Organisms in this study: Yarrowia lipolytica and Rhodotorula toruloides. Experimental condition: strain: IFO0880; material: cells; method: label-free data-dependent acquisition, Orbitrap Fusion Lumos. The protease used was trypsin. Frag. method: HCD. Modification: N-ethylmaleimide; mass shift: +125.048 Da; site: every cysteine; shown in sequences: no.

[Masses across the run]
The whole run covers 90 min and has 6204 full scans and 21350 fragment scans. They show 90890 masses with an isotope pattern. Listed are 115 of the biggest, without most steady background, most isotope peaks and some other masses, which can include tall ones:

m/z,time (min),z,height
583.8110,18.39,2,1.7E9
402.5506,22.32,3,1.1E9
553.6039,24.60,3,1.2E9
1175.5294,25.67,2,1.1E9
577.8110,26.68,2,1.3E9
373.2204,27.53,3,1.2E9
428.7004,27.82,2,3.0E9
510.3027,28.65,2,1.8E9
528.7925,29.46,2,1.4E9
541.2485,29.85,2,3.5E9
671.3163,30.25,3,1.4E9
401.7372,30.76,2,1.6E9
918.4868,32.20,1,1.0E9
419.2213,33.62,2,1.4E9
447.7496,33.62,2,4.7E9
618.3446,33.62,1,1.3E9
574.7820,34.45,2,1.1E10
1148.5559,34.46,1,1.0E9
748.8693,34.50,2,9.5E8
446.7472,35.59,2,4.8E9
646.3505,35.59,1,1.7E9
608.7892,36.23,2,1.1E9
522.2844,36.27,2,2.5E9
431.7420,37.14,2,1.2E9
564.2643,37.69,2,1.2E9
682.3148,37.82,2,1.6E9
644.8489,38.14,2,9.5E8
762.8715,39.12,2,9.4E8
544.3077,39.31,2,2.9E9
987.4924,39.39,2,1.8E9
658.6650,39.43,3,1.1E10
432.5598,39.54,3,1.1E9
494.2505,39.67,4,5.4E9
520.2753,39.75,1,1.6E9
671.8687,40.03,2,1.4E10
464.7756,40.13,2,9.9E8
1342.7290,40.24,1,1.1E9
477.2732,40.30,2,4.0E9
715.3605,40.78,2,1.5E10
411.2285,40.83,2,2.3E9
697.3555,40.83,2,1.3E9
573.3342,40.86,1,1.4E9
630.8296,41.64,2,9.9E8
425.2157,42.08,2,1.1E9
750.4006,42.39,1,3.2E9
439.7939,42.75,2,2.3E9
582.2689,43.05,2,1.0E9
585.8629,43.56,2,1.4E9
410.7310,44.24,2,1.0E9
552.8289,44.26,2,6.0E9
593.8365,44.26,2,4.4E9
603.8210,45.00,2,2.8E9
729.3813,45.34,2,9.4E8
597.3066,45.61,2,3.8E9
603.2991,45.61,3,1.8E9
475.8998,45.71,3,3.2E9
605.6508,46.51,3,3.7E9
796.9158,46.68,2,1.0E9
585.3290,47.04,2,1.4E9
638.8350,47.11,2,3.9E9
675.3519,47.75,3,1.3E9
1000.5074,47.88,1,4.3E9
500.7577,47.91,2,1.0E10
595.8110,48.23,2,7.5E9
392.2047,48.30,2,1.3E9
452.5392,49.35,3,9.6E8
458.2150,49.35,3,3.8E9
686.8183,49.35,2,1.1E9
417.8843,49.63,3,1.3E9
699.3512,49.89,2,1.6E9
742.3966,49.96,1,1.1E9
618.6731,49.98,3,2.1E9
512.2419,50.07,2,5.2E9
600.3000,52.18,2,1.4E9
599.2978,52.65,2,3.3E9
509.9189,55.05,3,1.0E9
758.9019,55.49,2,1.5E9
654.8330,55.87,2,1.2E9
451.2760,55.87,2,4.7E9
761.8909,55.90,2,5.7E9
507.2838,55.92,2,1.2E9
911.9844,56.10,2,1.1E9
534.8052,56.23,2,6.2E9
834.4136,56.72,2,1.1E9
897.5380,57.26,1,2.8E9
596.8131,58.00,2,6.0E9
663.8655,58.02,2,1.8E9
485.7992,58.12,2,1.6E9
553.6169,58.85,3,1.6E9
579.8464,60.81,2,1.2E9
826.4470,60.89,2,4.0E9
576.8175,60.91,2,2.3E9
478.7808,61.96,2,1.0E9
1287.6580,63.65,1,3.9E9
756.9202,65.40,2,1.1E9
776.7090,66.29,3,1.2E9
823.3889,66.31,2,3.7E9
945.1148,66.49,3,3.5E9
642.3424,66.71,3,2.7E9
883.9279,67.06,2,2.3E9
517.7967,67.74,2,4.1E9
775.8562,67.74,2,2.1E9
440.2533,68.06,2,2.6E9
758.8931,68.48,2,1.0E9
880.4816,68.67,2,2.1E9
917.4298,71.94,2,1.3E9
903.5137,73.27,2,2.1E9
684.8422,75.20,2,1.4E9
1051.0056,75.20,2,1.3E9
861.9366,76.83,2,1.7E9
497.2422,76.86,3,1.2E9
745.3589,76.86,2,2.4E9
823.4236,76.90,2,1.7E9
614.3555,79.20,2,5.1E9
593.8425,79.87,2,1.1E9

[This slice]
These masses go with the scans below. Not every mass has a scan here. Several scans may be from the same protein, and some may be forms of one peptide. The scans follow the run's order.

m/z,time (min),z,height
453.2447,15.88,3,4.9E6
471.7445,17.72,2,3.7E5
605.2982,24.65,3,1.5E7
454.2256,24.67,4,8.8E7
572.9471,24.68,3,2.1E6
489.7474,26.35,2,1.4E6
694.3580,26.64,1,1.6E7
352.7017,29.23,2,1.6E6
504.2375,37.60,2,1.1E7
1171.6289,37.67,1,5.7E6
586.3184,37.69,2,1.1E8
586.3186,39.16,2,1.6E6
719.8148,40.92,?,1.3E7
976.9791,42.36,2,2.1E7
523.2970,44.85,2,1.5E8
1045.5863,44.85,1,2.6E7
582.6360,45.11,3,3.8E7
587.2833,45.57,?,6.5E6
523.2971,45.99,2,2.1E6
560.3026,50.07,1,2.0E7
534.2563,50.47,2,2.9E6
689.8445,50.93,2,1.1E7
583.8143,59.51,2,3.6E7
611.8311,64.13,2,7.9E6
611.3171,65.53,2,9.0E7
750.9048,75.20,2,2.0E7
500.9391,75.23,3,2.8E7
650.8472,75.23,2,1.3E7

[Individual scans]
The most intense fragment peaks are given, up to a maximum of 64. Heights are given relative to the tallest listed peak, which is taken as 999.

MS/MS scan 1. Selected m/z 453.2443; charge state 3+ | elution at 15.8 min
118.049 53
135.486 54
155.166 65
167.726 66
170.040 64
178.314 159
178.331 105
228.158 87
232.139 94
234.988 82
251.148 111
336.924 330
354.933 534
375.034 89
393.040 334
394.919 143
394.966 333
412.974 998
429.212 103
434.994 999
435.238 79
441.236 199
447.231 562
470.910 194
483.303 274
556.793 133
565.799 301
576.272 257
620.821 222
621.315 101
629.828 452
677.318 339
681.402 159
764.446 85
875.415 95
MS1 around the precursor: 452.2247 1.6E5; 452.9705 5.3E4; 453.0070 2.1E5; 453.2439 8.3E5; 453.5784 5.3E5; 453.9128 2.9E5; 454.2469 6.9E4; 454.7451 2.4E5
Proposed sequence: VQRVPTTESQGR
Chance of being right: 98%
Protein: Peptide chain release factor 1 (AAT19DRAFT_9387, A0A2T0A210)
Fragment matches:
118.049 53 ?
135.486 54 ?
155.166 65 ?
167.726 66 ?
170.040 64 ?
178.314 159 ?
178.331 105 ?
228.158 87 ?
232.139 94 y2
234.988 82 ?
251.148 111 ?
336.924 330 ?
354.933 534 ?
375.034 89 ?
393.040 334 ?
394.919 143 ?
394.966 333 ?
412.974 998 ?
429.212 103 ?
434.994 999 ?
435.238 79 ?
441.236 199 ?
447.231 562 y4
470.910 194 ?
483.303 274 b4
556.793 133 y10-H2O^2
565.799 301 y10^2
576.272 257 y5
620.821 222 y11-H2O^2
621.315 101 y11-NH3^2
629.828 452 y11^2
677.318 339 y6
681.402 159 b6
764.446 85 b7-H2O
875.415 95 y8

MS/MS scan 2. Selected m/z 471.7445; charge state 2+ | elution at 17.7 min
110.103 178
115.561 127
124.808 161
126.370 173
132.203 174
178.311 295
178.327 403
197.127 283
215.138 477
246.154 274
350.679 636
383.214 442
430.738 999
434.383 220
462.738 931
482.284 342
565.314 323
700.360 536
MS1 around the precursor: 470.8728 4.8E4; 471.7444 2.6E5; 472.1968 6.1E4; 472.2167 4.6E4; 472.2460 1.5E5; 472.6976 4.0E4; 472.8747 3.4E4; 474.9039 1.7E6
Proposed sequence: ELAM[Oxidation]VHAR
Chance of being right: 98%
Protein: RHTO0S08e03356g1_1 (RHTO0S_08e03356g, A0A061B1D5)
Fragment matches:
110.103 178 ?
115.561 127 ?
124.808 161 ?
126.370 173 ?
132.203 174 ?
178.311 295 ?
178.327 403 ?
197.127 283 ?
215.138 477 a2
246.154 274 y2
350.679 636 y6^2
383.214 442 y3
430.738 999 ?
434.383 220 ?
462.738 931 prec-H2O^2
482.284 342 y4
565.314 323 ?
700.360 536 y6

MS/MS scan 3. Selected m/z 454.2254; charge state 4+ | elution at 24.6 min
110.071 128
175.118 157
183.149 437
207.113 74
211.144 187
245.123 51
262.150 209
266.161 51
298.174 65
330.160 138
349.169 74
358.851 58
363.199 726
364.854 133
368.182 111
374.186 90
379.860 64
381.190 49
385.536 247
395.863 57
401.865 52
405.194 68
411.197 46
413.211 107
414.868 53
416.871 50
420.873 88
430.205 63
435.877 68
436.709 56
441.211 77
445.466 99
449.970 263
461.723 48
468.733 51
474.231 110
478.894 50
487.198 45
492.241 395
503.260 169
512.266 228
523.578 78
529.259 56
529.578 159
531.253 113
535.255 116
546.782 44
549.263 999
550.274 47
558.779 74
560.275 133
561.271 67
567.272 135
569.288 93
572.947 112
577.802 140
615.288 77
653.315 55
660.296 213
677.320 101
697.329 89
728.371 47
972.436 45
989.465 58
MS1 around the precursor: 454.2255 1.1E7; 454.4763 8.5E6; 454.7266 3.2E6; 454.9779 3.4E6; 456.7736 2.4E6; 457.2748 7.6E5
Proposed sequence: PLSFDHKPTNQGETSR
Chance of being right: 99%
Protein: protein-serine/threonine phosphatase (Rt10032_c13g5019, A0A511KKU1)
Fragment matches:
110.071 128 imm. H
175.118 157 y1
183.149 437 a2
207.113 74 ?
211.144 187 b2
245.123 51 y2-NH3
262.150 209 y2
266.161 51 HK internal
298.174 65 b3
330.160 138 y6-H2O^2
349.169 74 b6^2
358.851 58 ?
363.199 726 y3
364.854 133 ?
368.182 111 ?
374.186 90 ?
379.860 64 b10^3
381.190 49 DHK internal
385.536 247 ?
395.863 57 ?
401.865 52 ?
405.194 68 ?
411.197 46 ?
413.211 107 ?
414.868 53 ?
416.871 50 ?
420.873 88 ?
430.205 63 ?
435.877 68 ?
436.709 56 ?
441.211 77 PTNQ internal
445.466 99 ?
449.970 263 prec-NH3^4
461.723 48 ?
468.733 51 ?
474.231 110 y4-H2O
478.894 50 ?
487.198 45 ?
492.241 395 y4
503.260 169 b9-H2O^2
512.266 228 b9^2
523.578 78 ?
529.259 56 ?
529.578 159 ?
531.253 113 y5-H2O
535.255 116 y14^3
546.782 44 ?
549.263 999 y5
550.274 47 y10-H2O^2
558.779 74 ?
560.275 133 b5
561.271 67 ?
567.272 135 ?
569.288 93 b10^2
572.947 112 y15^3
577.802 140 ?
615.288 77 ?
653.315 55 b12-NH3^2
660.296 213 y6-NH3
677.320 101 y6
697.329 89 b6
728.371 47 ?
972.436 45 y9-NH3
989.465 58 y9

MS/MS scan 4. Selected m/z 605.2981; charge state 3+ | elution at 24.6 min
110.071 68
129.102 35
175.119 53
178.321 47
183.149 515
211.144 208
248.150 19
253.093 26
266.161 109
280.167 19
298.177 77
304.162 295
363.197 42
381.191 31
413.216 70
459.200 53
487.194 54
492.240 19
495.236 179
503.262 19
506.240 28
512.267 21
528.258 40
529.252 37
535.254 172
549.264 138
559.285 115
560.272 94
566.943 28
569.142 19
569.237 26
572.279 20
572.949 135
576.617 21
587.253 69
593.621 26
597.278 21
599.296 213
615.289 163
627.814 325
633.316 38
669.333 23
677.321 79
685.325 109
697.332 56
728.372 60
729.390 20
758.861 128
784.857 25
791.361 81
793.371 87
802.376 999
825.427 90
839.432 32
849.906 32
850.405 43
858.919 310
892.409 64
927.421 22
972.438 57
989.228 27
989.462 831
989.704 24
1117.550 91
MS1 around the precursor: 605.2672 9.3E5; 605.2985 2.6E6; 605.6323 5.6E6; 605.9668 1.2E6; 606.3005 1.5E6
The same neutral mass as scan 3, in a different charge state and at about the same time. The peaks in common include that scan's y1, y3, y4, y5, y6, y9, y14^3 and y15^3.
Proposed sequence: PLSFDHKPTNQGETSR
Chance of being right: 99%
Protein: protein-serine/threonine phosphatase (Rt10032_c13g5019, A0A511KKU1)
Fragment matches:
110.071 68 imm. H
129.102 35 ?
175.119 53 y1
178.321 47 ?
183.149 515 a2
211.144 208 b2
248.150 19 ?
253.093 26 DH internal
266.161 109 HK internal
280.167 19 b3-H2O
298.177 77 b3
304.162 295 ?
363.197 42 y3
381.191 31 DHK internal
413.216 70 b7^2
459.200 53 ?
487.194 54 SFDH internal
492.240 19 y4
495.236 179 y9^2
503.262 19 b9-H2O^2
506.240 28 y13^3
512.267 21 b9^2
528.258 40 FDHK internal
529.252 37 ?
535.254 172 y14^3
549.264 138 y5
559.285 115 y10^2
560.272 94 b5
566.943 28 ?
569.142 19 ?
569.237 26 ?
572.279 20 ?
572.949 135 y15^3
576.617 21 ?
587.253 69 ?
593.621 26 ?
597.278 21 ?
599.296 213 prec-H2O^3
615.289 163 ?
627.814 325 y11^2
633.316 38 b11^2
669.333 23 a6
677.321 79 y6
685.325 109 y12^2
697.332 56 b6
728.372 60 ?
729.390 20 ?
758.861 128 y13^2
784.857 25 ?
791.361 81 y7
793.371 87 y14-H2O^2
802.376 999 y14^2
825.427 90 b7
839.432 32 ?
849.906 32 y15-H2O^2
850.405 43 y15-NH3^2
858.919 310 y15^2
892.409 64 y8
927.421 22 ?
972.438 57 y9-NH3
989.228 27 ?
989.462 831 y9
989.704 24 ?
1117.550 91 y10

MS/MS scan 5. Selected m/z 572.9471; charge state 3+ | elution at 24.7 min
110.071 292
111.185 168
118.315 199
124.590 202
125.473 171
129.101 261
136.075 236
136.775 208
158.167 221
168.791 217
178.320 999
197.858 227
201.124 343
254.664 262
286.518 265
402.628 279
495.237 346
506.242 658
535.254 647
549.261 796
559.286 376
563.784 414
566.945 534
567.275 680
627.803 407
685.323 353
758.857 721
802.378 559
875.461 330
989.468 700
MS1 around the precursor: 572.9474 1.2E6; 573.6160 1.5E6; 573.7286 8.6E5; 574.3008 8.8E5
Compared with scan 4, this peptide measures about 97.05 Da lighter. The two peak together, so the shorter may have broken off the longer in the ion source. The peaks in common include that scan's y9^2, y10^2, y11^2, y12^2, y13^2, y13^3, y14^2 and y14^3. Shifted by that mass: that scan's b3 to 201.124 (b2 here).
Proposed sequence: LSFDHKPTNQGETSR
Chance of being right: 99%
Protein: protein-serine/threonine phosphatase (Rt10032_c13g5019, A0A511KKU1)
Fragment matches:
110.071 292 imm. H
111.185 168 ?
118.315 199 ?
124.590 202 ?
125.473 171 ?
129.101 261 ?
136.075 236 ?
136.775 208 ?
158.167 221 ?
168.791 217 ?
178.320 999 ?
197.858 227 ?
201.124 343 b2
254.664 262 ?
286.518 265 ?
402.628 279 ?
495.237 346 y9^2
506.242 658 y13^3
535.254 647 y14^3
549.261 796 y5
559.286 376 y10^2
563.784 414 ?
566.945 534 prec-H2O^3
567.275 680 prec-NH3^3
627.803 407 y11^2
685.323 353 y12^2
758.857 721 y13^2
802.378 559 y14^2
875.461 330 ?
989.468 700 y9

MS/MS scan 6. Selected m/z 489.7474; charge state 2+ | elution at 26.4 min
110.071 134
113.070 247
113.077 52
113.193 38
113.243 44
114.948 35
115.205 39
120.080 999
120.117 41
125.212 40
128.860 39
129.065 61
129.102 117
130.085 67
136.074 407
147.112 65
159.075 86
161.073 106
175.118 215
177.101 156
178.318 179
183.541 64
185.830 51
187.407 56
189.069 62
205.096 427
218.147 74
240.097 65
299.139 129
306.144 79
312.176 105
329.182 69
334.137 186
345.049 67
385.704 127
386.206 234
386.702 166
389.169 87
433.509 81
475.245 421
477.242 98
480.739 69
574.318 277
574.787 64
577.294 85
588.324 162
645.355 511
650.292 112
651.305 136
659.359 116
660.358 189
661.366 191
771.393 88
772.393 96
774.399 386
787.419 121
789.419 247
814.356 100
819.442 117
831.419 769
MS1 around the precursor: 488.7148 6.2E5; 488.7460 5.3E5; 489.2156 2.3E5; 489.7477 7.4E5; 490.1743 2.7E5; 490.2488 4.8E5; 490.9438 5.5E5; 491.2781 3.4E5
Proposed sequence: FGEAVEQAK
Chance of being right: 99%
Protein: RHTO0S08e03356g1_1 (RHTO0S_08e03356g, A0A061B1D5)
Fragment matches:
110.071 134 ?
113.070 247 ?
113.077 52 ?
113.193 38 ?
113.243 44 ?
114.948 35 ?
115.205 39 ?
120.080 999 imm. F
120.117 41 ?
125.212 40 ?
128.860 39 ?
129.065 61 ?
129.102 117 y1-H2O
130.085 67 y1-NH3
136.074 407 ?
147.112 65 y1
159.075 86 ?
161.073 106 ?
175.118 215 ?
177.101 156 a2
178.318 179 ?
183.541 64 ?
185.830 51 ?
187.407 56 ?
189.069 62 ?
205.096 427 b2
218.147 74 y2
240.097 65 ?
299.139 129 ?
306.144 79 a3
312.176 105 ?
329.182 69 y3-NH3
334.137 186 b3
345.049 67 ?
385.704 127 ?
386.206 234 ?
386.702 166 ?
389.169 87 ?
433.509 81 ?
475.245 421 y4
477.242 98 ?
480.739 69 prec-H2O^2
574.318 277 y5
574.787 64 ?
577.294 85 ?
588.324 162 ?
645.355 511 y6
650.292 112 ?
651.305 136 ?
659.359 116 ?
660.358 189 ?
661.366 191 ?
771.393 88 ?
772.393 96 ?
774.399 386 y7
787.419 121 ?
789.419 247 ?
814.356 100 ?
819.442 117 ?
831.419 769 y8

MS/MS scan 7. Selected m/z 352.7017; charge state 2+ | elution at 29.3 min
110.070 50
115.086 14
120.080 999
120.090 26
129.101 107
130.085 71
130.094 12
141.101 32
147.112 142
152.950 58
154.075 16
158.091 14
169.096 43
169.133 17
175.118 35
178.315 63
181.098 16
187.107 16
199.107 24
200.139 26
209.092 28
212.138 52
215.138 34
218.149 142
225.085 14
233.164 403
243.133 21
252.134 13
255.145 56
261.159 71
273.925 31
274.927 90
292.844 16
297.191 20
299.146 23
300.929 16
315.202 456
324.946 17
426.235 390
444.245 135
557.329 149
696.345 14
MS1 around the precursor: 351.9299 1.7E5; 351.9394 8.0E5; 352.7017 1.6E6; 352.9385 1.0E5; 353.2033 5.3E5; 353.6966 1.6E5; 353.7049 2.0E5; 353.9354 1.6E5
Proposed sequence: no reliable match

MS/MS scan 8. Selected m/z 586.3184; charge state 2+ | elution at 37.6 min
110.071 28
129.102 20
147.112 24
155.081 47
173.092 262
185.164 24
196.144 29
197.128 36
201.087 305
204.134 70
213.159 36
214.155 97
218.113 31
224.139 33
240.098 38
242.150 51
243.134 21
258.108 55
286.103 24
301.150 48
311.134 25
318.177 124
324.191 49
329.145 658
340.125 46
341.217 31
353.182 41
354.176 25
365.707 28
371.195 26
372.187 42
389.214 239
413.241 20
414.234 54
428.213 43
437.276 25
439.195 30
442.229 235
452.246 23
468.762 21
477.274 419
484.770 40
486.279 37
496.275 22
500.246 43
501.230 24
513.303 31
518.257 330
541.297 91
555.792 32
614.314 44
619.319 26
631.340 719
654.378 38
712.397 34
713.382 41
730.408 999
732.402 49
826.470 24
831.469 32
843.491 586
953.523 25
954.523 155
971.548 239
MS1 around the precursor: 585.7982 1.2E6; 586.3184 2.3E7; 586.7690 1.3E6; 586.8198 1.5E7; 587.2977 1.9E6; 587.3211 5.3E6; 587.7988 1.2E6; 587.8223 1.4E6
Proposed sequence: AEQIVLEANGK
Chance of being right: 99%
Protein: 3-beta hydroxysteroid dehydrogenase/isomerase family-domain containing protein (AAT19DRAFT_8835, A0A2T0AIC1)
Fragment matches:
110.071 28 ?
129.102 20 y1-H2O
147.112 24 y1
155.081 47 ?
173.092 262 a2
185.164 24 IV-CO internal
196.144 29 ?
197.128 36 ?
201.087 305 b2
204.134 70 y2
213.159 36 IV internal
214.155 97 QI-CO internal
218.113 31 ?
224.139 33 ?
240.098 38 EQ-H2O internal
242.150 51 QI internal
243.134 21 LE internal
258.108 55 EQ internal
286.103 24 ?
301.150 48 a3
311.134 25 b3-H2O
318.177 124 y3
324.191 49 ?
329.145 658 b3
340.125 46 ?
341.217 31 QIV internal
353.182 41 EQI-H2O internal
354.176 25 ?
365.707 28 y7^2
371.195 26 EQI internal
372.187 42 y4-NH3
389.214 239 y4
413.241 20 y8-H2O^2
414.234 54 a4
428.213 43 LEAN internal
437.276 25 ?
439.195 30 ?
442.229 235 b4
452.246 23 ?
468.762 21 ?
477.274 419 y9-H2O^2
484.770 40 ?
486.279 37 y9^2
496.275 22 ?
500.246 43 y5-H2O
501.230 24 y5-NH3
513.303 31 a5
518.257 330 y5
541.297 91 b5
555.792 32 ?
614.314 44 y6-NH3
619.319 26 ?
631.340 719 y6
654.378 38 b6
712.397 34 y7-H2O
713.382 41 y7-NH3
730.408 999 y7
732.402 49 ?
826.470 24 y8-NH3
831.469 32 ?
843.491 586 y8
953.523 25 ?
954.523 155 y9-NH3
971.548 239 y9
Further peaks fit a co-eluting peptide: DSHVLGQTWK/2 at m/z 585.80, with b3 340.125, b4 439.195, y5 619.319, y6 732.402, y7 831.469

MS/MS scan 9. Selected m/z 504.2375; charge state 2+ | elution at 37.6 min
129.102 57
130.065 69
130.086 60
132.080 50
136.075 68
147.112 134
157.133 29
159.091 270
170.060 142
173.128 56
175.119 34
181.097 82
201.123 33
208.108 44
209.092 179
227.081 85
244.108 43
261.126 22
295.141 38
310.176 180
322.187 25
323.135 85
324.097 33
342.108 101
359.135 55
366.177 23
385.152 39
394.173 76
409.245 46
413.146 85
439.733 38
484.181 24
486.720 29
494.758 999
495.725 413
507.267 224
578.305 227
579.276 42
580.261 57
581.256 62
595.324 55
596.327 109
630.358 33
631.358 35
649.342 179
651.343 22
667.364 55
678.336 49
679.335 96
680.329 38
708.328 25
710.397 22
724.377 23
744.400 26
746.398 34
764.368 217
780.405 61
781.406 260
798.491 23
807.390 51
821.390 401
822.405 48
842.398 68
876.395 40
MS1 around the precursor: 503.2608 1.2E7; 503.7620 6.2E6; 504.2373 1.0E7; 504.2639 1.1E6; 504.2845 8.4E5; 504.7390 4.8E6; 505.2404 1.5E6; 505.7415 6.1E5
Proposed sequence: WGDAAGQFR
Chance of being right: 99%
Protein: protein-serine/threonine phosphatase (Rt10032_c13g5019, A0A511KKU1)
Fragment matches:
129.102 57 ?
130.065 69 ?
130.086 60 ?
132.080 50 ?
136.075 68 ?
147.112 134 ?
157.133 29 ?
159.091 270 imm. W
170.060 142 ?
173.128 56 ?
175.119 34 y1
181.097 82 ?
201.123 33 ?
208.108 44 ?
209.092 179 ?
227.081 85 ?
244.108 43 b2
261.126 22 ?
295.141 38 ?
310.176 180 ?
322.187 25 y2
323.135 85 ?
324.097 33 ?
342.108 101 ?
359.135 55 b3
366.177 23 ?
385.152 39 ?
394.173 76 ?
409.245 46 ?
413.146 85 ?
439.733 38 ?
484.181 24 ?
486.720 29 ?
494.758 999 ?
495.725 413 prec-NH3^2
507.267 224 y4
578.305 227 y5
579.276 42 ?
580.261 57 ?
581.256 62 ?
595.324 55 ?
596.327 109 ?
630.358 33 ?
631.358 35 ?
649.342 179 y6
651.343 22 ?
667.364 55 ?
678.336 49 ?
679.335 96 ?
680.329 38 ?
708.328 25 ?
710.397 22 ?
724.377 23 ?
744.400 26 ?
746.398 34 ?
764.368 217 y7
780.405 61 ?
781.406 260 ?
798.491 23 ?
807.390 51 ?
821.390 401 y8
822.405 48 ?
842.398 68 ?
876.395 40 ?

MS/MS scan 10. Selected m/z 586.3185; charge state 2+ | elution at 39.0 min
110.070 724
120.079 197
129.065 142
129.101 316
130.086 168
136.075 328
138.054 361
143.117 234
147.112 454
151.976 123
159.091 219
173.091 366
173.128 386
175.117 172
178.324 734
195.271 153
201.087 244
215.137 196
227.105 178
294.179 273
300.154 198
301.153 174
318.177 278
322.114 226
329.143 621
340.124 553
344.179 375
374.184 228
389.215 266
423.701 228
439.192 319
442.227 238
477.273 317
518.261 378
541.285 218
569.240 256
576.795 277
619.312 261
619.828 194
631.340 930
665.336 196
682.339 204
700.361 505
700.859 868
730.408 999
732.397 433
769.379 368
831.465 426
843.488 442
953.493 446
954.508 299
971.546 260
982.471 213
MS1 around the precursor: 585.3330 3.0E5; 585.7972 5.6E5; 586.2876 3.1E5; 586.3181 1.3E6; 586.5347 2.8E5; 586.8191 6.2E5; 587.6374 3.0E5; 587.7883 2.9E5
Same precursor as scan 8. Recurring here: that scan's y1, y3, y4, y5, y6, y7, y8 and y9.
Proposed sequence: AEQIVLEANGK
Chance of being right: 99%
Protein: 3-beta hydroxysteroid dehydrogenase/isomerase family-domain containing protein (AAT19DRAFT_8835, A0A2T0AIC1)
Fragment matches:
110.070 724 ?
120.079 197 ?
129.065 142 ?
129.101 316 y1-H2O
130.086 168 y1-NH3
136.075 328 ?
138.054 361 ?
143.117 234 ?
147.112 454 y1
151.976 123 ?
159.091 219 ?
173.091 366 a2
173.128 386 ?
175.117 172 ?
178.324 734 ?
195.271 153 ?
201.087 244 b2
215.137 196 ?
227.105 178 ?
294.179 273 ?
300.154 198 ?
301.153 174 a3
318.177 278 y3
322.114 226 ?
329.143 621 b3
340.124 553 ?
344.179 375 ?
374.184 228 ?
389.215 266 y4
423.701 228 ?
439.192 319 ?
442.227 238 b4
477.273 317 y9-H2O^2
518.261 378 y5
541.285 218 ?
569.240 256 ?
576.795 277 ?
619.312 261 ?
619.828 194 ?
631.340 930 y6
665.336 196 ?
682.339 204 ?
700.361 505 ?
700.859 868 ?
730.408 999 y7
732.397 433 ?
769.379 368 ?
831.465 426 ?
843.488 442 y8
953.493 446 ?
954.508 299 y9-NH3
971.546 260 y9
982.471 213 ?

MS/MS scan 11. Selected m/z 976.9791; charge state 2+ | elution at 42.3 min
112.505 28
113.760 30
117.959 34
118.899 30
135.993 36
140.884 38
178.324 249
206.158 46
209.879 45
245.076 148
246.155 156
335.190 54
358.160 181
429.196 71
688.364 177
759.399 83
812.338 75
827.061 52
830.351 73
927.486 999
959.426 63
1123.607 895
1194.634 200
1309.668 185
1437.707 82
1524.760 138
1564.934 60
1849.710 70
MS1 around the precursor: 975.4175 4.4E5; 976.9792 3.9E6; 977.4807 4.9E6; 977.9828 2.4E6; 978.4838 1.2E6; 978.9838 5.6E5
Proposed sequence: DELASQDAPVPAAGPQASTK
Chance of being right: 99%
Protein: a variant or close relative of E2 ubiquitin-conjugating enzyme (Rt10032_c03g1517, A0A511KAW0)
Fragment matches:
112.505 28 ?
113.760 30 ?
117.959 34 ?
118.899 30 ?
135.993 36 ?
140.884 38 ?
178.324 249 ?
206.158 46 ?
209.879 45 ?
245.076 148 b2
246.155 156 ?
335.190 54 y3
358.160 181 b3
429.196 71 b4
688.364 177 y7
759.399 83 y8
812.338 75 b8-H2O
827.061 52 ?
830.351 73 b8
927.486 999 y10
959.426 63 ?
1123.607 895 y12
1194.634 200 y13
1309.668 185 y14
1437.707 82 ?
1524.760 138 y16
1564.934 60 ?
1849.710 70 ?

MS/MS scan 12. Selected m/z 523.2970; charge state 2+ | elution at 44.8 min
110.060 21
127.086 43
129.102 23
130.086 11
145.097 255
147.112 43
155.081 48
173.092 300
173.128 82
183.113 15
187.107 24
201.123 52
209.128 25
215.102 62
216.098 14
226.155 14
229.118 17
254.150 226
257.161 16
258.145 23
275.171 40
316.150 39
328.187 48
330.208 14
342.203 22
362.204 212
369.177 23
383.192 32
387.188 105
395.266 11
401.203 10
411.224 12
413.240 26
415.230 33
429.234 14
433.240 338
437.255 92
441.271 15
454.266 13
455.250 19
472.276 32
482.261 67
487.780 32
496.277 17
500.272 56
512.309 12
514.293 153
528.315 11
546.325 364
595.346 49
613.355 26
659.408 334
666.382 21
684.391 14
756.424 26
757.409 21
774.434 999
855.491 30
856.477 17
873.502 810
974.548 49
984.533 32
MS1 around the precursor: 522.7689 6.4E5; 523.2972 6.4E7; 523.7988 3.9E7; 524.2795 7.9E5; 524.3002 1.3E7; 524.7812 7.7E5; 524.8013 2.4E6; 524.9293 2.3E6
Proposed sequence: ATVDLLASQK
Chance of being right: 99%
Protein: Ubiquitin-like domain-containing protein (FGENESH: predicted gene_18.84, A0A0K3CS56)
Fragment matches:
110.060 21 ?
127.086 43 ?
129.102 23 y1-H2O
130.086 11 y1-NH3
145.097 255 a2
147.112 43 y1
155.081 48 b2-H2O
173.092 300 b2
173.128 82 TV-CO internal
183.113 15 TV-H2O internal
187.107 24 VD-CO internal
201.123 52 TV internal
209.128 25 ?
215.102 62 VD internal
216.098 14 SQ internal
226.155 14 ?
229.118 17 DL internal
254.150 226 b3-H2O
257.161 16 y2-H2O
258.145 23 y2-NH3
275.171 40 y2
316.150 39 TVD internal
328.187 48 VDL internal
330.208 14 y6^2
342.203 22 DLL internal
362.204 212 y3
369.177 23 b4-H2O
383.192 32 ?
387.188 105 b4
395.266 11 ?
401.203 10 ?
411.224 12 ?
413.240 26 DLLA internal
415.230 33 y4-H2O
429.234 14 TVDL internal
433.240 338 y4
437.255 92 y8^2
441.271 15 VDLL internal
454.266 13 ?
455.250 19 ?
472.276 32 a5
482.261 67 b5-H2O
487.780 32 y9^2
496.277 17 ?
500.272 56 b5
512.309 12 ?
514.293 153 prec-H2O^2
528.315 11 y5-H2O
546.325 364 y5
595.346 49 b6-H2O
613.355 26 b6
659.408 334 y6
666.382 21 b7-H2O
684.391 14 b7
756.424 26 y7-H2O
757.409 21 y7-NH3
774.434 999 y7
855.491 30 y8-H2O
856.477 17 y8-NH3
873.502 810 y8
974.548 49 y9
984.533 32 ?

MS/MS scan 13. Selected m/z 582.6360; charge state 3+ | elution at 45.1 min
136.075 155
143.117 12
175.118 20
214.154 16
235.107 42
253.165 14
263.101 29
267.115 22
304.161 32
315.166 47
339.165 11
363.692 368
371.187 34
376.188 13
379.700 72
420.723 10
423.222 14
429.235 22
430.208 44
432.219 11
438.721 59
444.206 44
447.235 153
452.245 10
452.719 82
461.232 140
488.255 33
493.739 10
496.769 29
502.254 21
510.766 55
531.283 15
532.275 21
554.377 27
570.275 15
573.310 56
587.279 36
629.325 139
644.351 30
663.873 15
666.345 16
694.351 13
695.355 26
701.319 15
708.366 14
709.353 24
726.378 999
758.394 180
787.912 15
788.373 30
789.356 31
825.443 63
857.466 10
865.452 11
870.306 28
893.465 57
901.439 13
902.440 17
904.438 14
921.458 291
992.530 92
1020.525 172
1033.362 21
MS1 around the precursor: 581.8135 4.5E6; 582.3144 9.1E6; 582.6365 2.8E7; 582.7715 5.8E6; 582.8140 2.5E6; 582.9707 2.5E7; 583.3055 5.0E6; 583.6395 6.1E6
Proposed sequence: LRYPNNYVPPVEER
Chance of being right: 99%
Protein: Ubiquitin-like domain-containing protein (FGENESH: predicted gene_18.84, A0A0K3CS56)
Fragment matches:
136.075 155 imm. Y
143.117 12 ?
175.118 20 y1
214.154 16 ?
235.107 42 ?
253.165 14 b2-NH3
263.101 29 ?
267.115 22 ?
304.161 32 y2
315.166 47 y5^2
339.165 11 ?
363.692 368 y6^2
371.187 34 b6-NH3^2
376.188 13 ?
379.700 72 b6^2
420.723 10 ?
423.222 14 PPVE internal
429.235 22 ?
430.208 44 ?
432.219 11 ?
438.721 59 ?
444.206 44 ?
447.235 153 ?
452.245 10 ?
452.719 82 b7-NH3^2
461.232 140 b7^2
488.255 33 ?
493.739 10 ?
496.769 29 ?
502.254 21 b8-NH3^2
510.766 55 b8^2
531.283 15 ?
532.275 21 y4
554.377 27 ?
570.275 15 ?
573.310 56 ?
587.279 36 ?
629.325 139 y5
644.351 30 b5
663.873 15 ?
666.345 16 ?
694.351 13 ?
695.355 26 ?
701.319 15 ?
708.366 14 y6-H2O
709.353 24 y6-NH3
726.378 999 y6
758.394 180 b6
787.912 15 ?
788.373 30 ?
789.356 31 ?
825.443 63 y7
857.466 10 ?
865.452 11 ?
870.306 28 ?
893.465 57 a7
901.439 13 ?
902.440 17 ?
904.438 14 b7-NH3
921.458 291 b7
992.530 92 a8
1020.525 172 b8
1033.362 21 ?

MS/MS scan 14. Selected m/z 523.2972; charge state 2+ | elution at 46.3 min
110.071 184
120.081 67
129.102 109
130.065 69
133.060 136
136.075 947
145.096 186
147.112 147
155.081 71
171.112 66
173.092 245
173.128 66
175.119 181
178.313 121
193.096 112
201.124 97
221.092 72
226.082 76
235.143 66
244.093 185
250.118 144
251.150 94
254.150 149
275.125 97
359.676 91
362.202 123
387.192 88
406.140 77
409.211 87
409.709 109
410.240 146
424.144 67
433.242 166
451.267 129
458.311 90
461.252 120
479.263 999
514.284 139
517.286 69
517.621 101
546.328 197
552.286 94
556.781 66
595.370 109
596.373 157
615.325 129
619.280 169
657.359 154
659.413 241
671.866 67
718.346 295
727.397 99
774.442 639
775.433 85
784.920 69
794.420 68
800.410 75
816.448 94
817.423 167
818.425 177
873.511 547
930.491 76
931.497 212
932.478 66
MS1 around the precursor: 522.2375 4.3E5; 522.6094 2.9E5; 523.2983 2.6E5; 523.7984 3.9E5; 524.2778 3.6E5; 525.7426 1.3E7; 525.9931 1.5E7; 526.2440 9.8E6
Same precursor as scan 12, but 2 min later. The peaks in common include scan 12's b4, y1, y3, y4, y5, y6, y7 and y8.
Proposed sequence: ATVDLLASQK
Chance of being right: 99%
Protein: Ubiquitin-like domain-containing protein (FGENESH: predicted gene_18.84, A0A0K3CS56)
Fragment matches:
110.071 184 ?
120.081 67 ?
129.102 109 y1-H2O
130.065 69 ?
133.060 136 ?
136.075 947 ?
145.096 186 a2
147.112 147 y1
155.081 71 b2-H2O
171.112 66 ?
173.092 245 b2
173.128 66 ?
175.119 181 ?
178.313 121 ?
193.096 112 ?
201.124 97 ?
221.092 72 ?
226.082 76 ?
235.143 66 ?
244.093 185 ?
250.118 144 ?
251.150 94 ?
254.150 149 b3-H2O
275.125 97 ?
359.676 91 ?
362.202 123 y3
387.192 88 b4
406.140 77 ?
409.211 87 ?
409.709 109 ?
410.240 146 ?
424.144 67 ?
433.242 166 y4
451.267 129 ?
458.311 90 ?
461.252 120 ?
479.263 999 y9-NH3^2
514.284 139 ?
517.286 69 ?
517.621 101 ?
546.328 197 y5
552.286 94 ?
556.781 66 ?
595.370 109 ?
596.373 157 ?
615.325 129 ?
619.280 169 ?
657.359 154 ?
659.413 241 y6
671.866 67 ?
718.346 295 ?
727.397 99 ?
774.442 639 y7
775.433 85 ?
784.920 69 ?
794.420 68 ?
800.410 75 ?
816.448 94 ?
817.423 167 ?
818.425 177 ?
873.511 547 y8
930.491 76 ?
931.497 212 ?
932.478 66 ?

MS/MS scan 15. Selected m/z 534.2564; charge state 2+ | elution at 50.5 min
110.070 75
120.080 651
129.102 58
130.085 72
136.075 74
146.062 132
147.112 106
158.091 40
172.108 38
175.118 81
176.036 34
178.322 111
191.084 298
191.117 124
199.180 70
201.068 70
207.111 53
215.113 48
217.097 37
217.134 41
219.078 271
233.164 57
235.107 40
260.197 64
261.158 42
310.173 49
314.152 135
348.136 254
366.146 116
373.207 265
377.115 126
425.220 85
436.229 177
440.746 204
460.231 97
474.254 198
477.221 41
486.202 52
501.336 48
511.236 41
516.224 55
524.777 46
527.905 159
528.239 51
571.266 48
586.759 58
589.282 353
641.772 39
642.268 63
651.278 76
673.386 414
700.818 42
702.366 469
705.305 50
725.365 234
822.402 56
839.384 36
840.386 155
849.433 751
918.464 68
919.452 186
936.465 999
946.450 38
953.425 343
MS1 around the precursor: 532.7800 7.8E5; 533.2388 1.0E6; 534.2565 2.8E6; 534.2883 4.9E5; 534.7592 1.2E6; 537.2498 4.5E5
Proposed sequence: MSFLDTPEK
Chance of being right: 99%
Protein: RHTO0S08e03356g1_1 (RHTO0S_08e03356g, A0A061B1D5)
Fragment matches:
110.070 75 ?
120.080 651 imm. F
129.102 58 y1-H2O
130.085 72 y1-NH3
136.075 74 ?
146.062 132 ?
147.112 106 y1
158.091 40 ?
172.108 38 ?
175.118 81 ?
176.036 34 ?
178.322 111 ?
191.084 298 a2
191.117 124 ?
199.180 70 ?
201.068 70 b2-H2O
207.111 53 SF-CO internal
215.113 48 ?
217.097 37 SF-H2O internal
217.134 41 ?
219.078 271 b2
233.164 57 FL-CO internal
235.107 40 SF internal
260.197 64 ?
261.158 42 FL internal
310.173 49 ?
314.152 135 ?
348.136 254 b3-H2O
366.146 116 b3
373.207 265 y3
377.115 126 ?
425.220 85 y7^2
436.229 177 ?
440.746 204 ?
460.231 97 ?
474.254 198 y4
477.221 41 ?
486.202 52 ?
501.336 48 ?
511.236 41 ?
516.224 55 ?
524.777 46 ?
527.905 159 ?
528.239 51 ?
571.266 48 y5-H2O
586.759 58 ?
589.282 353 y5
641.772 39 ?
642.268 63 ?
651.278 76 ?
673.386 414 ?
700.818 42 ?
702.366 469 y6
705.305 50 ?
725.365 234 ?
822.402 56 ?
839.384 36 ?
840.386 155 ?
849.433 751 y7
918.464 68 ?
919.452 186 ?
936.465 999 y8
946.450 38 ?
953.425 343 ?

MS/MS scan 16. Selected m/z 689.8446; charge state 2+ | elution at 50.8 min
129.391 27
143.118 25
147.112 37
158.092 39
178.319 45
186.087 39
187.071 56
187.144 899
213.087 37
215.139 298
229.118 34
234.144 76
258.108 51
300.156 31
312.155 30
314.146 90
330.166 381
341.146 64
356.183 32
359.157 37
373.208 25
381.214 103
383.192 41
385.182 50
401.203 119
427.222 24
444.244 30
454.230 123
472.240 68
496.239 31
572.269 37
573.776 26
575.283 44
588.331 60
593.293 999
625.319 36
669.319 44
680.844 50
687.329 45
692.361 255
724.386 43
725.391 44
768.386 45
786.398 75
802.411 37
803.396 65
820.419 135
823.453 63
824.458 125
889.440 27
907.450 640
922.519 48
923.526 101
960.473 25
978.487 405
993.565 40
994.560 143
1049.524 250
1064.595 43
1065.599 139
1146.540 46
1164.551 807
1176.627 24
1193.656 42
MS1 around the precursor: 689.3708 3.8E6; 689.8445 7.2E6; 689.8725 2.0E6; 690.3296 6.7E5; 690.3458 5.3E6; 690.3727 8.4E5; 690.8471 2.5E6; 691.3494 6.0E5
Proposed sequence: TLDAASQVPDFSK
Chance of being right: 99%
Protein: Cytochrome b-c1 complex subunit Rieske, mitochondrial (FGENESH: predicted gene_4.93, A0A0K3CGZ5)
Fragment matches:
129.391 27 ?
143.118 25 ?
147.112 37 y1
158.092 39 ?
178.319 45 ?
186.087 39 ?
187.071 56 DA internal
187.144 899 a2
213.087 37 PD internal
215.139 298 b2
229.118 34 LD internal
234.144 76 y2
258.108 51 DAA internal
300.156 31 LDA internal
312.155 30 b3-H2O
314.146 90 ?
330.166 381 b3
341.146 64 ?
356.183 32 ?
359.157 37 ?
373.208 25 a4
381.214 103 y3
383.192 41 b4-H2O
385.182 50 ?
401.203 119 b4
427.222 24 ?
444.244 30 a5
454.230 123 y8^2
472.240 68 b5
496.239 31 y4
572.269 37 ?
573.776 26 y11-H2O^2
575.283 44 y5-H2O
588.331 60 ?
593.293 999 y5
625.319 36 ?
669.319 44 b7-H2O
680.844 50 prec-H2O^2
687.329 45 b7
692.361 255 y6
724.386 43 ?
725.391 44 ?
768.386 45 b8-H2O
786.398 75 b8
802.411 37 y7-H2O
803.396 65 y7-NH3
820.419 135 y7
823.453 63 ?
824.458 125 ?
889.440 27 y8-H2O
907.450 640 y8
922.519 48 ?
923.526 101 ?
960.473 25 y9-H2O
978.487 405 y9
993.565 40 ?
994.560 143 ?
1049.524 250 y10
1064.595 43 ?
1065.599 139 ?
1146.540 46 y11-H2O
1164.551 807 y11
1176.627 24 ?
1193.656 42 ?
Further peaks fit a co-eluting peptide: NAQAAVVVYDVTK/2 at m/z 689.37, with b2 186.087, b3 314.146, b4 385.182, y5 625.319, y6 724.386, y7 823.453, y8 922.519, y9 993.565, y10 1064.595

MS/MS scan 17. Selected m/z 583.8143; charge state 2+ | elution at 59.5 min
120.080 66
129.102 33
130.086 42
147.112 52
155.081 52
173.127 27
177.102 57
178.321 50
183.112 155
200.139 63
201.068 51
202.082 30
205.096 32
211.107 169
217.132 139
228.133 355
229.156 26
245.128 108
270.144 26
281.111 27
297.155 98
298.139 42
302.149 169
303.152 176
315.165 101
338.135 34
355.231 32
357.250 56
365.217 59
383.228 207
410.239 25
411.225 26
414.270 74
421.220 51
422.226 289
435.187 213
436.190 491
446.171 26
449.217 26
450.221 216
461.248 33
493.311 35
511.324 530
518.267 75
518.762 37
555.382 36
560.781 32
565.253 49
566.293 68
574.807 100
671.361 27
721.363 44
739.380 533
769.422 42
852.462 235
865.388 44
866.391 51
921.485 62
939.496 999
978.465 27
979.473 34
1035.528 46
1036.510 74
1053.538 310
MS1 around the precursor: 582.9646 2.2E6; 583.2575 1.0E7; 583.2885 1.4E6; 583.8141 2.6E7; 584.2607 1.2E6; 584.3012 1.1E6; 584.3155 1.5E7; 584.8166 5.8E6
Proposed sequence: LNSLCPGPLK
Chance of being right: 99%
Protein: RHTO0S08e03356g1_1 (RHTO0S_08e03356g, A0A061B1D5)
Fragment matches:
120.080 66 ?
129.102 33 y1-H2O
130.086 42 y1-NH3
147.112 52 y1
155.081 52 PG internal
173.127 27 ?
177.102 57 ?
178.321 50 ?
183.112 155 ?
200.139 63 a2
201.068 51 ?
202.082 30 NS internal
205.096 32 ?
211.107 169 b2-NH3
217.132 139 ?
228.133 355 b2
229.156 26 ?
245.128 108 ?
270.144 26 ?
281.111 27 ?
297.155 98 b3-H2O
298.139 42 b3-NH3
302.149 169 ?
303.152 176 ?
315.165 101 b3
338.135 34 ?
355.231 32 ?
357.250 56 y3
365.217 59 PGPL internal
383.228 207 ?
410.239 25 b4-H2O
411.225 26 b4-NH3
414.270 74 y4
421.220 51 ?
422.226 289 ?
435.187 213 ?
436.190 491 ?
446.171 26 ?
449.217 26 ?
450.221 216 ?
461.248 33 y8-H2O^2
493.311 35 ?
511.324 530 y5
518.267 75 y9-H2O^2
518.762 37 y9-NH3^2
555.382 36 ?
560.781 32 ?
565.253 49 ?
566.293 68 ?
574.807 100 prec-H2O^2
671.361 27 ?
721.363 44 ?
739.380 533 y6
769.422 42 ?
852.462 235 y7
865.388 44 ?
866.391 51 ?
921.485 62 y8-H2O
939.496 999 y8
978.465 27 ?
979.473 34 ?
1035.528 46 y9-H2O
1036.510 74 y9-NH3
1053.538 310 y9

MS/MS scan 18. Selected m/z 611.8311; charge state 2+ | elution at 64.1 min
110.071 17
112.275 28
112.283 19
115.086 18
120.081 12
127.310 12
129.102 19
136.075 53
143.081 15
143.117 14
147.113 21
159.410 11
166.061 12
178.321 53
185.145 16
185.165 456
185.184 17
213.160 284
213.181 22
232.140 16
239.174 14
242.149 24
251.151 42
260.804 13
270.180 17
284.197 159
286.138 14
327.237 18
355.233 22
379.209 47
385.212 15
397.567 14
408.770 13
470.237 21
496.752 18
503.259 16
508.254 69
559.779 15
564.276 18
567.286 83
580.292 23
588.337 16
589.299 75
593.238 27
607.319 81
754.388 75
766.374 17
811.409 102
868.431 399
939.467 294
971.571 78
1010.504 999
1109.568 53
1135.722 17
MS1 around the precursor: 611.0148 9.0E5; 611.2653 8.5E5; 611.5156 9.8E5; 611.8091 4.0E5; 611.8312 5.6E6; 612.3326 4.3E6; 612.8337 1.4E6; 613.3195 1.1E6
Proposed sequence: IVAAGGFVEFGR
Chance of being right: 99%
Protein: protein-serine/threonine phosphatase (Rt10032_c13g5019, A0A511KKU1)
Fragment matches:
110.071 17 ?
112.275 28 ?
112.283 19 ?
115.086 18 AA-CO internal
120.081 12 imm. F
127.310 12 ?
129.102 19 ?
136.075 53 ?
143.081 15 AA internal
143.117 14 ?
147.113 21 ?
159.410 11 ?
166.061 12 ?
178.321 53 ?
185.145 16 ?
185.165 456 a2
185.184 17 ?
213.160 284 b2
213.181 22 ?
232.140 16 y2
239.174 14 ?
242.149 24 VAA internal
251.151 42 ?
260.804 13 ?
270.180 17 ?
284.197 159 b3
286.138 14 ?
327.237 18 a4
355.233 22 b4
379.209 47 y3
385.212 15 ?
397.567 14 ?
408.770 13 ?
470.237 21 y9^2
496.752 18 y10-H2O^2
503.259 16 ?
508.254 69 y4
559.779 15 ?
564.276 18 ?
567.286 83 ?
580.292 23 ?
588.337 16 ?
589.299 75 ?
593.238 27 ?
607.319 81 y5
754.388 75 y6
766.374 17 ?
811.409 102 y7
868.431 399 y8
939.467 294 y9
971.571 78 ?
1010.504 999 y10
1109.568 53 y11
1135.722 17 ?

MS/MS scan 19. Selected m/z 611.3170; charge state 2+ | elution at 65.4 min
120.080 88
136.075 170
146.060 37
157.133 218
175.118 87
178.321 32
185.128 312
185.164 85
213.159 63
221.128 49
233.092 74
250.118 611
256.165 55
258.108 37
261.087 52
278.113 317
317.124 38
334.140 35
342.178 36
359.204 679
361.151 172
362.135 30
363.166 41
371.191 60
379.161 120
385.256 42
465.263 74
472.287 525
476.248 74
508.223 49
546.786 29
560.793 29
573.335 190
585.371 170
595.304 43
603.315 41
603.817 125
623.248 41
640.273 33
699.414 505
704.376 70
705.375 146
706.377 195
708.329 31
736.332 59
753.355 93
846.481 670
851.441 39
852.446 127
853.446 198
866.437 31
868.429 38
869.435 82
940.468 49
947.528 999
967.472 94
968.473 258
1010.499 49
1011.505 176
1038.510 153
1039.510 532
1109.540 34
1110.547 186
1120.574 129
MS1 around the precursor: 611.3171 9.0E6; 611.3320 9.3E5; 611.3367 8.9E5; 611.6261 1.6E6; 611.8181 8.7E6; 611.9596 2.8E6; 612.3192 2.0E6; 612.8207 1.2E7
Proposed sequence: LAADFMTSPLR
Chance of being right: 99%
Protein: RNA helicase (FGENESH: predicted gene_6.237, A0A0K3CCH8)
Fragment matches:
120.080 88 imm. F
136.075 170 ?
146.060 37 ?
157.133 218 a2
175.118 87 y1
178.321 32 ?
185.128 312 b2
185.164 85 ?
213.159 63 ?
221.128 49 ?
233.092 74 ?
250.118 611 ?
256.165 55 b3
258.108 37 ?
261.087 52 ?
278.113 317 ?
317.124 38 ?
334.140 35 ?
342.178 36 ?
359.204 679 ?
361.151 172 ?
362.135 30 ?
363.166 41 ?
371.191 60 b4
379.161 120 ?
385.256 42 y3
465.263 74 ?
472.287 525 y4
476.248 74 ?
508.223 49 ?
546.786 29 ?
560.793 29 ?
573.335 190 y5
585.371 170 ?
595.304 43 ?
603.315 41 ?
603.817 125 ?
623.248 41 ?
640.273 33 ?
699.414 505 ?
704.376 70 y6
705.375 146 ?
706.377 195 ?
708.329 31 ?
736.332 59 ?
753.355 93 ?
846.481 670 ?
851.441 39 y7
852.446 127 ?
853.446 198 ?
866.437 31 ?
868.429 38 ?
869.435 82 ?
940.468 49 ?
947.528 999 ?
967.472 94 ?
968.473 258 ?
1010.499 49 ?
1011.505 176 ?
1038.510 153 ?
1039.510 532 ?
1109.540 34 ?
1110.547 186 ?
1120.574 129 ?

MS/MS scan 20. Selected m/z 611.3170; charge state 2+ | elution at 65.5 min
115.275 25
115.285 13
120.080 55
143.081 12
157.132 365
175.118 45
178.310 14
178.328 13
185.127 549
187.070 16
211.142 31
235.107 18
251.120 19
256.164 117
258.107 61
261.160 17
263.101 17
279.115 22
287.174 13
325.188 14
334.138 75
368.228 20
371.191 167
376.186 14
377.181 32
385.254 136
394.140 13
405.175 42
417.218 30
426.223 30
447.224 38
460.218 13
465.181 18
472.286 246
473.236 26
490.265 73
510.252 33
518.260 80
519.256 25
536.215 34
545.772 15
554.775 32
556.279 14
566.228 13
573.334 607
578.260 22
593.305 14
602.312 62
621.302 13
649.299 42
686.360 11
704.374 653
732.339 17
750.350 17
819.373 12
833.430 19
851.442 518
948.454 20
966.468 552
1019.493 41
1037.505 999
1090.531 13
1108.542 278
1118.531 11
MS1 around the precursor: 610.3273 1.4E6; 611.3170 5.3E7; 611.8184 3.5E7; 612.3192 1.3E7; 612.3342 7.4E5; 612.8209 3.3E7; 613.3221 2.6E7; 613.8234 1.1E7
The same precursor as scan 19 and at about the same time. The peaks in common include scan 19's b3, b4, y1, y3, y4, y5, y6 and y7.
Proposed sequence: LAADFMTSPLR
Chance of being right: 99%
Protein: RNA helicase (FGENESH: predicted gene_6.237, A0A0K3CCH8)
Fragment matches:
115.275 25 ?
115.285 13 ?
120.080 55 imm. F
143.081 12 AA internal
157.132 365 a2
175.118 45 y1
178.310 14 ?
178.328 13 ?
185.127 549 b2
187.070 16 AD internal
211.142 31 PL internal
235.107 18 DF-CO internal
251.120 19 FM-CO internal
256.164 117 b3
258.107 61 AAD internal
261.160 17 ?
263.101 17 DF internal
279.115 22 FM internal
287.174 13 ?
325.188 14 ?
334.138 75 ADF internal
368.228 20 y3-NH3
371.191 167 b4
376.186 14 ?
377.181 32 ?
385.254 136 y3
394.140 13 DFM internal
405.175 42 AADF internal
417.218 30 y7-H2O^2
426.223 30 y7^2
447.224 38 ?
460.218 13 ?
465.181 18 ADFM internal
472.286 246 y4
473.236 26 ?
490.265 73 a5
510.252 33 y9-H2O^2
518.260 80 b5
519.256 25 y9^2
536.215 34 ?
545.772 15 y10-H2O^2
554.775 32 y10^2
556.279 14 ?
566.228 13 ?
573.334 607 y5
578.260 22 ?
593.305 14 ?
602.312 62 prec-H2O^2
621.302 13 a6
649.299 42 b6
686.360 11 y6-H2O
704.374 653 y6
732.339 17 b7-H2O
750.350 17 b7
819.373 12 b8-H2O
833.430 19 y7-H2O
851.442 518 y7
948.454 20 y8-H2O
966.468 552 y8
1019.493 41 y9-H2O
1037.505 999 y9
1090.531 13 y10-H2O
1108.542 278 y10
1118.531 11 ?

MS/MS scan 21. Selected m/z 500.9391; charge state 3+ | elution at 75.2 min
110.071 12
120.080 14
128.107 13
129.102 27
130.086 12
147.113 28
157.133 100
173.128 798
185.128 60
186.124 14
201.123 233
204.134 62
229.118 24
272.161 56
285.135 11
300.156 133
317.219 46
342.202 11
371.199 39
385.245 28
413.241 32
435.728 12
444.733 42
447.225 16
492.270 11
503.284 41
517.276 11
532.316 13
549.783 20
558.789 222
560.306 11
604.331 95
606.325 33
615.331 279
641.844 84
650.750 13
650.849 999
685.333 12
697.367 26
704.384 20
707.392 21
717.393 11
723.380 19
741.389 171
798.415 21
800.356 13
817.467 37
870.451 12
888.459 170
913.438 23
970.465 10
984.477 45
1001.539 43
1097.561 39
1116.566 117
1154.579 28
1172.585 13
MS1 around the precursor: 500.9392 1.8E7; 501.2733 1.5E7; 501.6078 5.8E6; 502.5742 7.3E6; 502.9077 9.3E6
Proposed sequence: SLALDLFHTGELGK
Chance of being right: 99%
Protein: E2 ubiquitin-conjugating enzyme (Rt10032_c03g1517, A0A511KAW0)
Fragment matches:
110.071 12 imm. H
120.080 14 imm. F
128.107 13 ?
129.102 27 y1-H2O
130.086 12 y1-NH3
147.113 28 y1
157.133 100 LA-CO internal
173.128 798 a2
185.128 60 LA internal
186.124 14 y2-H2O
201.123 233 b2
204.134 62 y2
229.118 24 LD internal
272.161 56 b3
285.135 11 FH internal
300.156 133 ALD internal
317.219 46 y3
342.202 11 LDL internal
371.199 39 y7^2
385.245 28 b4
413.241 32 LALD internal
435.728 12 y8-H2O^2
444.733 42 y8^2
447.225 16 ?
492.270 11 y9-H2O^2
503.284 41 y5
517.276 11 ?
532.316 13 ?
549.783 20 y10-H2O^2
558.789 222 y10^2
560.306 11 ?
604.331 95 y6
606.325 33 y11-H2O^2
615.331 279 y11^2
641.844 84 y12-H2O^2
650.750 13 ?
650.849 999 y12^2
685.333 12 ?
697.367 26 ?
704.384 20 ?
707.392 21 y13^2
717.393 11 ?
723.380 19 y7-H2O
741.389 171 y7
798.415 21 ?
800.356 13 ?
817.467 37 ?
870.451 12 y8-H2O
888.459 170 y8
913.438 23 ?
970.465 10 ?
984.477 45 ?
1001.539 43 y9
1097.561 39 ?
1116.566 117 y10
1154.579 28 ?
1172.585 13 ?

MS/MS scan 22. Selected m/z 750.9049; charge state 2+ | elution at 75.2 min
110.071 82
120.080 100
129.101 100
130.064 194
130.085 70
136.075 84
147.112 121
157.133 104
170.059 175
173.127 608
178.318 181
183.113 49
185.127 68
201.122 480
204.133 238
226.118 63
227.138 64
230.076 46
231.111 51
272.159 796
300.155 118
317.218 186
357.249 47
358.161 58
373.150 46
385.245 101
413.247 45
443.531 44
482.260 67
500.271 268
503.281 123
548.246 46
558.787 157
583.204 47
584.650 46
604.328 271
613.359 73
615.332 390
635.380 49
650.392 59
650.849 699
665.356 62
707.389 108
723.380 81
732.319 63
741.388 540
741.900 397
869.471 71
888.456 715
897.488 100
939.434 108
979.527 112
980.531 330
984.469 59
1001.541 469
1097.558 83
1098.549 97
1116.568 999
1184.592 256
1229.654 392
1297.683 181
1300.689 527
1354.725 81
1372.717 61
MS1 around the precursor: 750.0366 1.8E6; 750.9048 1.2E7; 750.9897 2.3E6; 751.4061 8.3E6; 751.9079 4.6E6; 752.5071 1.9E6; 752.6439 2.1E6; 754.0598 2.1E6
The same neutral mass as scan 21, in a different charge state and at about the same time. Shared peaks include that scan's y7, y8, y9, y10, y10^2, y11^2, y12^2 and y13^2.
Proposed sequence: SLALDLFHTGELGK
Chance of being right: 99%
Protein: E2 ubiquitin-conjugating enzyme (Rt10032_c03g1517, A0A511KAW0)
Fragment matches:
110.071 82 imm. H
120.080 100 imm. F
129.101 100 y1-H2O
130.064 194 ?
130.085 70 y1-NH3
136.075 84 ?
147.112 121 y1
157.133 104 LA-CO internal
170.059 175 ?
173.127 608 a2
178.318 181 ?
183.113 49 b2-H2O
185.127 68 LA internal
201.122 480 b2
204.133 238 y2
226.118 63 ?
227.138 64 ?
230.076 46 ?
231.111 51 ?
272.159 796 b3
300.155 118 ALD internal
317.218 186 y3
357.249 47 a4
358.161 58 ?
373.150 46 ?
385.245 101 b4
413.247 45 ?
443.531 44 ?
482.260 67 b5-H2O
500.271 268 b5
503.281 123 y5
548.246 46 ?
558.787 157 y10^2
583.204 47 ?
584.650 46 ?
604.328 271 y6
613.359 73 b6
615.332 390 y11^2
635.380 49 ?
650.392 59 ?
650.849 699 y12^2
665.356 62 ?
707.389 108 y13^2
723.380 81 y7-H2O
732.319 63 ?
741.388 540 y7
741.900 397 prec-H2O^2
869.471 71 ?
888.456 715 y8
897.488 100 b8
939.434 108 ?
979.527 112 ?
980.531 330 ?
984.469 59 ?
1001.541 469 y9
1097.558 83 ?
1098.549 97 y10-H2O
1116.568 999 y10
1184.592 256 b11
1229.654 392 y11
1297.683 181 b12
1300.689 527 y12
1354.725 81 ?
1372.717 61 ?

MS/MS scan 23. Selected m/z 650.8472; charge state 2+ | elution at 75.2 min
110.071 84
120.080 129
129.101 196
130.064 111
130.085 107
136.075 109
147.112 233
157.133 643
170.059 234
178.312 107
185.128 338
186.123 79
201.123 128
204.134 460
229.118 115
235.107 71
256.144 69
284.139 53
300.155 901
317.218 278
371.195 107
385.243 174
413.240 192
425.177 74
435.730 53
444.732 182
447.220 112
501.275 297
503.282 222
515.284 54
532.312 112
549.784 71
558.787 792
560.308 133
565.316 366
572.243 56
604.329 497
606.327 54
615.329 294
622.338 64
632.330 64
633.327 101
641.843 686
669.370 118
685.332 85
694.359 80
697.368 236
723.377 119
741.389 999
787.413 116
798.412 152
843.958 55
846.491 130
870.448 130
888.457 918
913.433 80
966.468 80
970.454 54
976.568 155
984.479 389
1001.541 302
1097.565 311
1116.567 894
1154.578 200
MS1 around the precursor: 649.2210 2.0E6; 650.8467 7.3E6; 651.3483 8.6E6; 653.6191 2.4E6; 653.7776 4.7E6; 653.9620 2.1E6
Relative to scan 22, this peptide measures about 200.12 Da lighter. The peaks in common include scan 22's y5, y6, y7, y8, y9, y10, y10^2 and y11^2. Shifted by that mass: that scan's b4 to 185.128 (b2 here), b5 to 300.155 (b3 here), b6 to 413.240 (b4 here), b8 to 697.368 (b6 here), b11 to 984.479 (b9 here).
Proposed sequence: ALDLFHTGELGK
Chance of being right: 99%
Protein: E2 ubiquitin-conjugating enzyme (Rt10032_c03g1517, A0A511KAW0)
Fragment matches:
110.071 84 imm. H
120.080 129 imm. F
129.101 196 y1-H2O
130.064 111 ?
130.085 107 y1-NH3
136.075 109 ?
147.112 233 y1
157.133 643 a2
170.059 234 ?
178.312 107 ?
185.128 338 b2
186.123 79 y2-H2O
201.123 128 LD-CO internal
204.134 460 y2
229.118 115 LD internal
235.107 71 ?
256.144 69 ?
284.139 53 ?
300.155 901 b3
317.218 278 y3
371.195 107 y7^2
385.243 174 a4
413.240 192 b4
425.177 74 HTGE internal
435.730 53 y8-H2O^2
444.732 182 y8^2
447.220 112 ?
501.275 297 y9^2
503.282 222 y5
515.284 54 ?
532.312 112 a5
549.784 71 y10-H2O^2
558.787 792 y10^2
560.308 133 b5
565.316 366 ?
572.243 56 ?
604.329 497 y6
606.327 54 y11-H2O^2
615.329 294 y11^2
622.338 64 ?
632.330 64 ?
633.327 101 ?
641.843 686 prec-H2O^2
669.370 118 a6
685.332 85 ?
694.359 80 ?
697.368 236 b6
723.377 119 y7-H2O
741.389 999 y7
787.413 116 ?
798.412 152 b7
843.958 55 ?
846.491 130 ?
870.448 130 y8-H2O
888.457 918 y8
913.433 80 ?
966.468 80 b9-H2O
970.454 54 ?
976.568 155 ?
984.479 389 b9
1001.541 302 y9
1097.565 311 b10
1116.567 894 y10
1154.578 200 b11

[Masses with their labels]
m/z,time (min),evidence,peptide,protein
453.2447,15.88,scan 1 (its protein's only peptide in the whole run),VQRVPTTESQGR,Peptide chain release factor 1 (A0A2T0A210) (rests on one peptide)
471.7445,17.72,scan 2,ELAM[Oxidation]VHAR,RHTO0S08e03356g1_1 (A0A061B1D5)
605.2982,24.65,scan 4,PLSFDHKPTNQGETSR,protein-serine/threonine phosphatase (A0A511KKU1)
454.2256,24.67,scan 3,PLSFDHKPTNQGETSR,protein-serine/threonine phosphatase (A0A511KKU1)
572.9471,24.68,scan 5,LSFDHKPTNQGETSR,protein-serine/threonine phosphatase (A0A511KKU1)
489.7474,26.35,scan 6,FGEAVEQAK,RHTO0S08e03356g1_1 (A0A061B1D5)
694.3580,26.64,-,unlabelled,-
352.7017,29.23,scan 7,unlabelled,-
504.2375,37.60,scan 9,WGDAAGQFR,protein-serine/threonine phosphatase (A0A511KKU1)
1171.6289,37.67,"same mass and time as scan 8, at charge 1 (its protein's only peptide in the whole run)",AEQIVLEANGK,3-beta hydroxysteroid dehydrogenase/isomerase family-domain containing protein (A0A2T0AIC1) (rests on one peptide)
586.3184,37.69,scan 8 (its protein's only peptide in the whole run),AEQIVLEANGK,3-beta hydroxysteroid dehydrogenase/isomerase family-domain containing protein (A0A2T0AIC1) (rests on one peptide)
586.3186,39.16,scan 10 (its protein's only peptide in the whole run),AEQIVLEANGK,3-beta hydroxysteroid dehydrogenase/isomerase family-domain containing protein (A0A2T0AIC1) (rests on one peptide)
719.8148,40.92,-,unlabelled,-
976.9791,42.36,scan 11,DELASQDAPVPAAGPQASTK,a variant or close relative of E2 ubiquitin-conjugating enzyme (A0A511KAW0)
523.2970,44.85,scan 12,ATVDLLASQK,Ubiquitin-like domain-containing protein (A0A0K3CS56)
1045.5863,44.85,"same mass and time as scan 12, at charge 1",ATVDLLASQK,Ubiquitin-like domain-containing protein (A0A0K3CS56)
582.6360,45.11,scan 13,LRYPNNYVPPVEER,Ubiquitin-like domain-containing protein (A0A0K3CS56)
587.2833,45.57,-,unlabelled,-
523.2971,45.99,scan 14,ATVDLLASQK,Ubiquitin-like domain-containing protein (A0A0K3CS56)
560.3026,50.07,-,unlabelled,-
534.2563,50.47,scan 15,MSFLDTPEK,RHTO0S08e03356g1_1 (A0A061B1D5)
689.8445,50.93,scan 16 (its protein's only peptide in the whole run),TLDAASQVPDFSK,"Cytochrome b-c1 complex subunit Rieske, mitochondrial (A0A0K3CGZ5) (rests on one peptide)"
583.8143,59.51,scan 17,LNSLCPGPLK,RHTO0S08e03356g1_1 (A0A061B1D5)
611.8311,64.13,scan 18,IVAAGGFVEFGR,protein-serine/threonine phosphatase (A0A511KKU1)
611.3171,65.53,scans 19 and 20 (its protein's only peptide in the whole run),LAADFMTSPLR,RNA helicase (A0A0K3CCH8) (rests on one peptide)
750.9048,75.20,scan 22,SLALDLFHTGELGK,E2 ubiquitin-conjugating enzyme (A0A511KAW0)
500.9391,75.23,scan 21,SLALDLFHTGELGK,E2 ubiquitin-conjugating enzyme (A0A511KAW0)
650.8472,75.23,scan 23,ALDLFHTGELGK,E2 ubiquitin-conjugating enzyme (A0A511KAW0)

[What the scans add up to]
- Scans 2, 6, 15 and 17: 4 peptides of RHTO0S08e03356g1_1 (RHTO0S_08e03356g, A0A061B1D5). These scans cover residues 178-185, 190-199, 204-212 and 225-233 of its 280 residues.
- Scans 3, 4, 5, 9 and 18: 4 peptides of protein-serine/threonine phosphatase (Rt10032_c13g5019, A0A511KKU1). These scans cover residues 220-228 and 2183-2210 of its 2494 residues.
- Scans 11, 21, 22 and 23: 3 peptides of E2 ubiquitin-conjugating enzyme (Rt10032_c03g1517, A0A511KAW0) or of its close relatives.
- Scans 12, 13 and 14: 2 peptides of Ubiquitin-like domain-containing protein (FGENESH: predicted gene_18.84, A0A0K3CS56). These scans cover residues 19-42 of its 273 residues.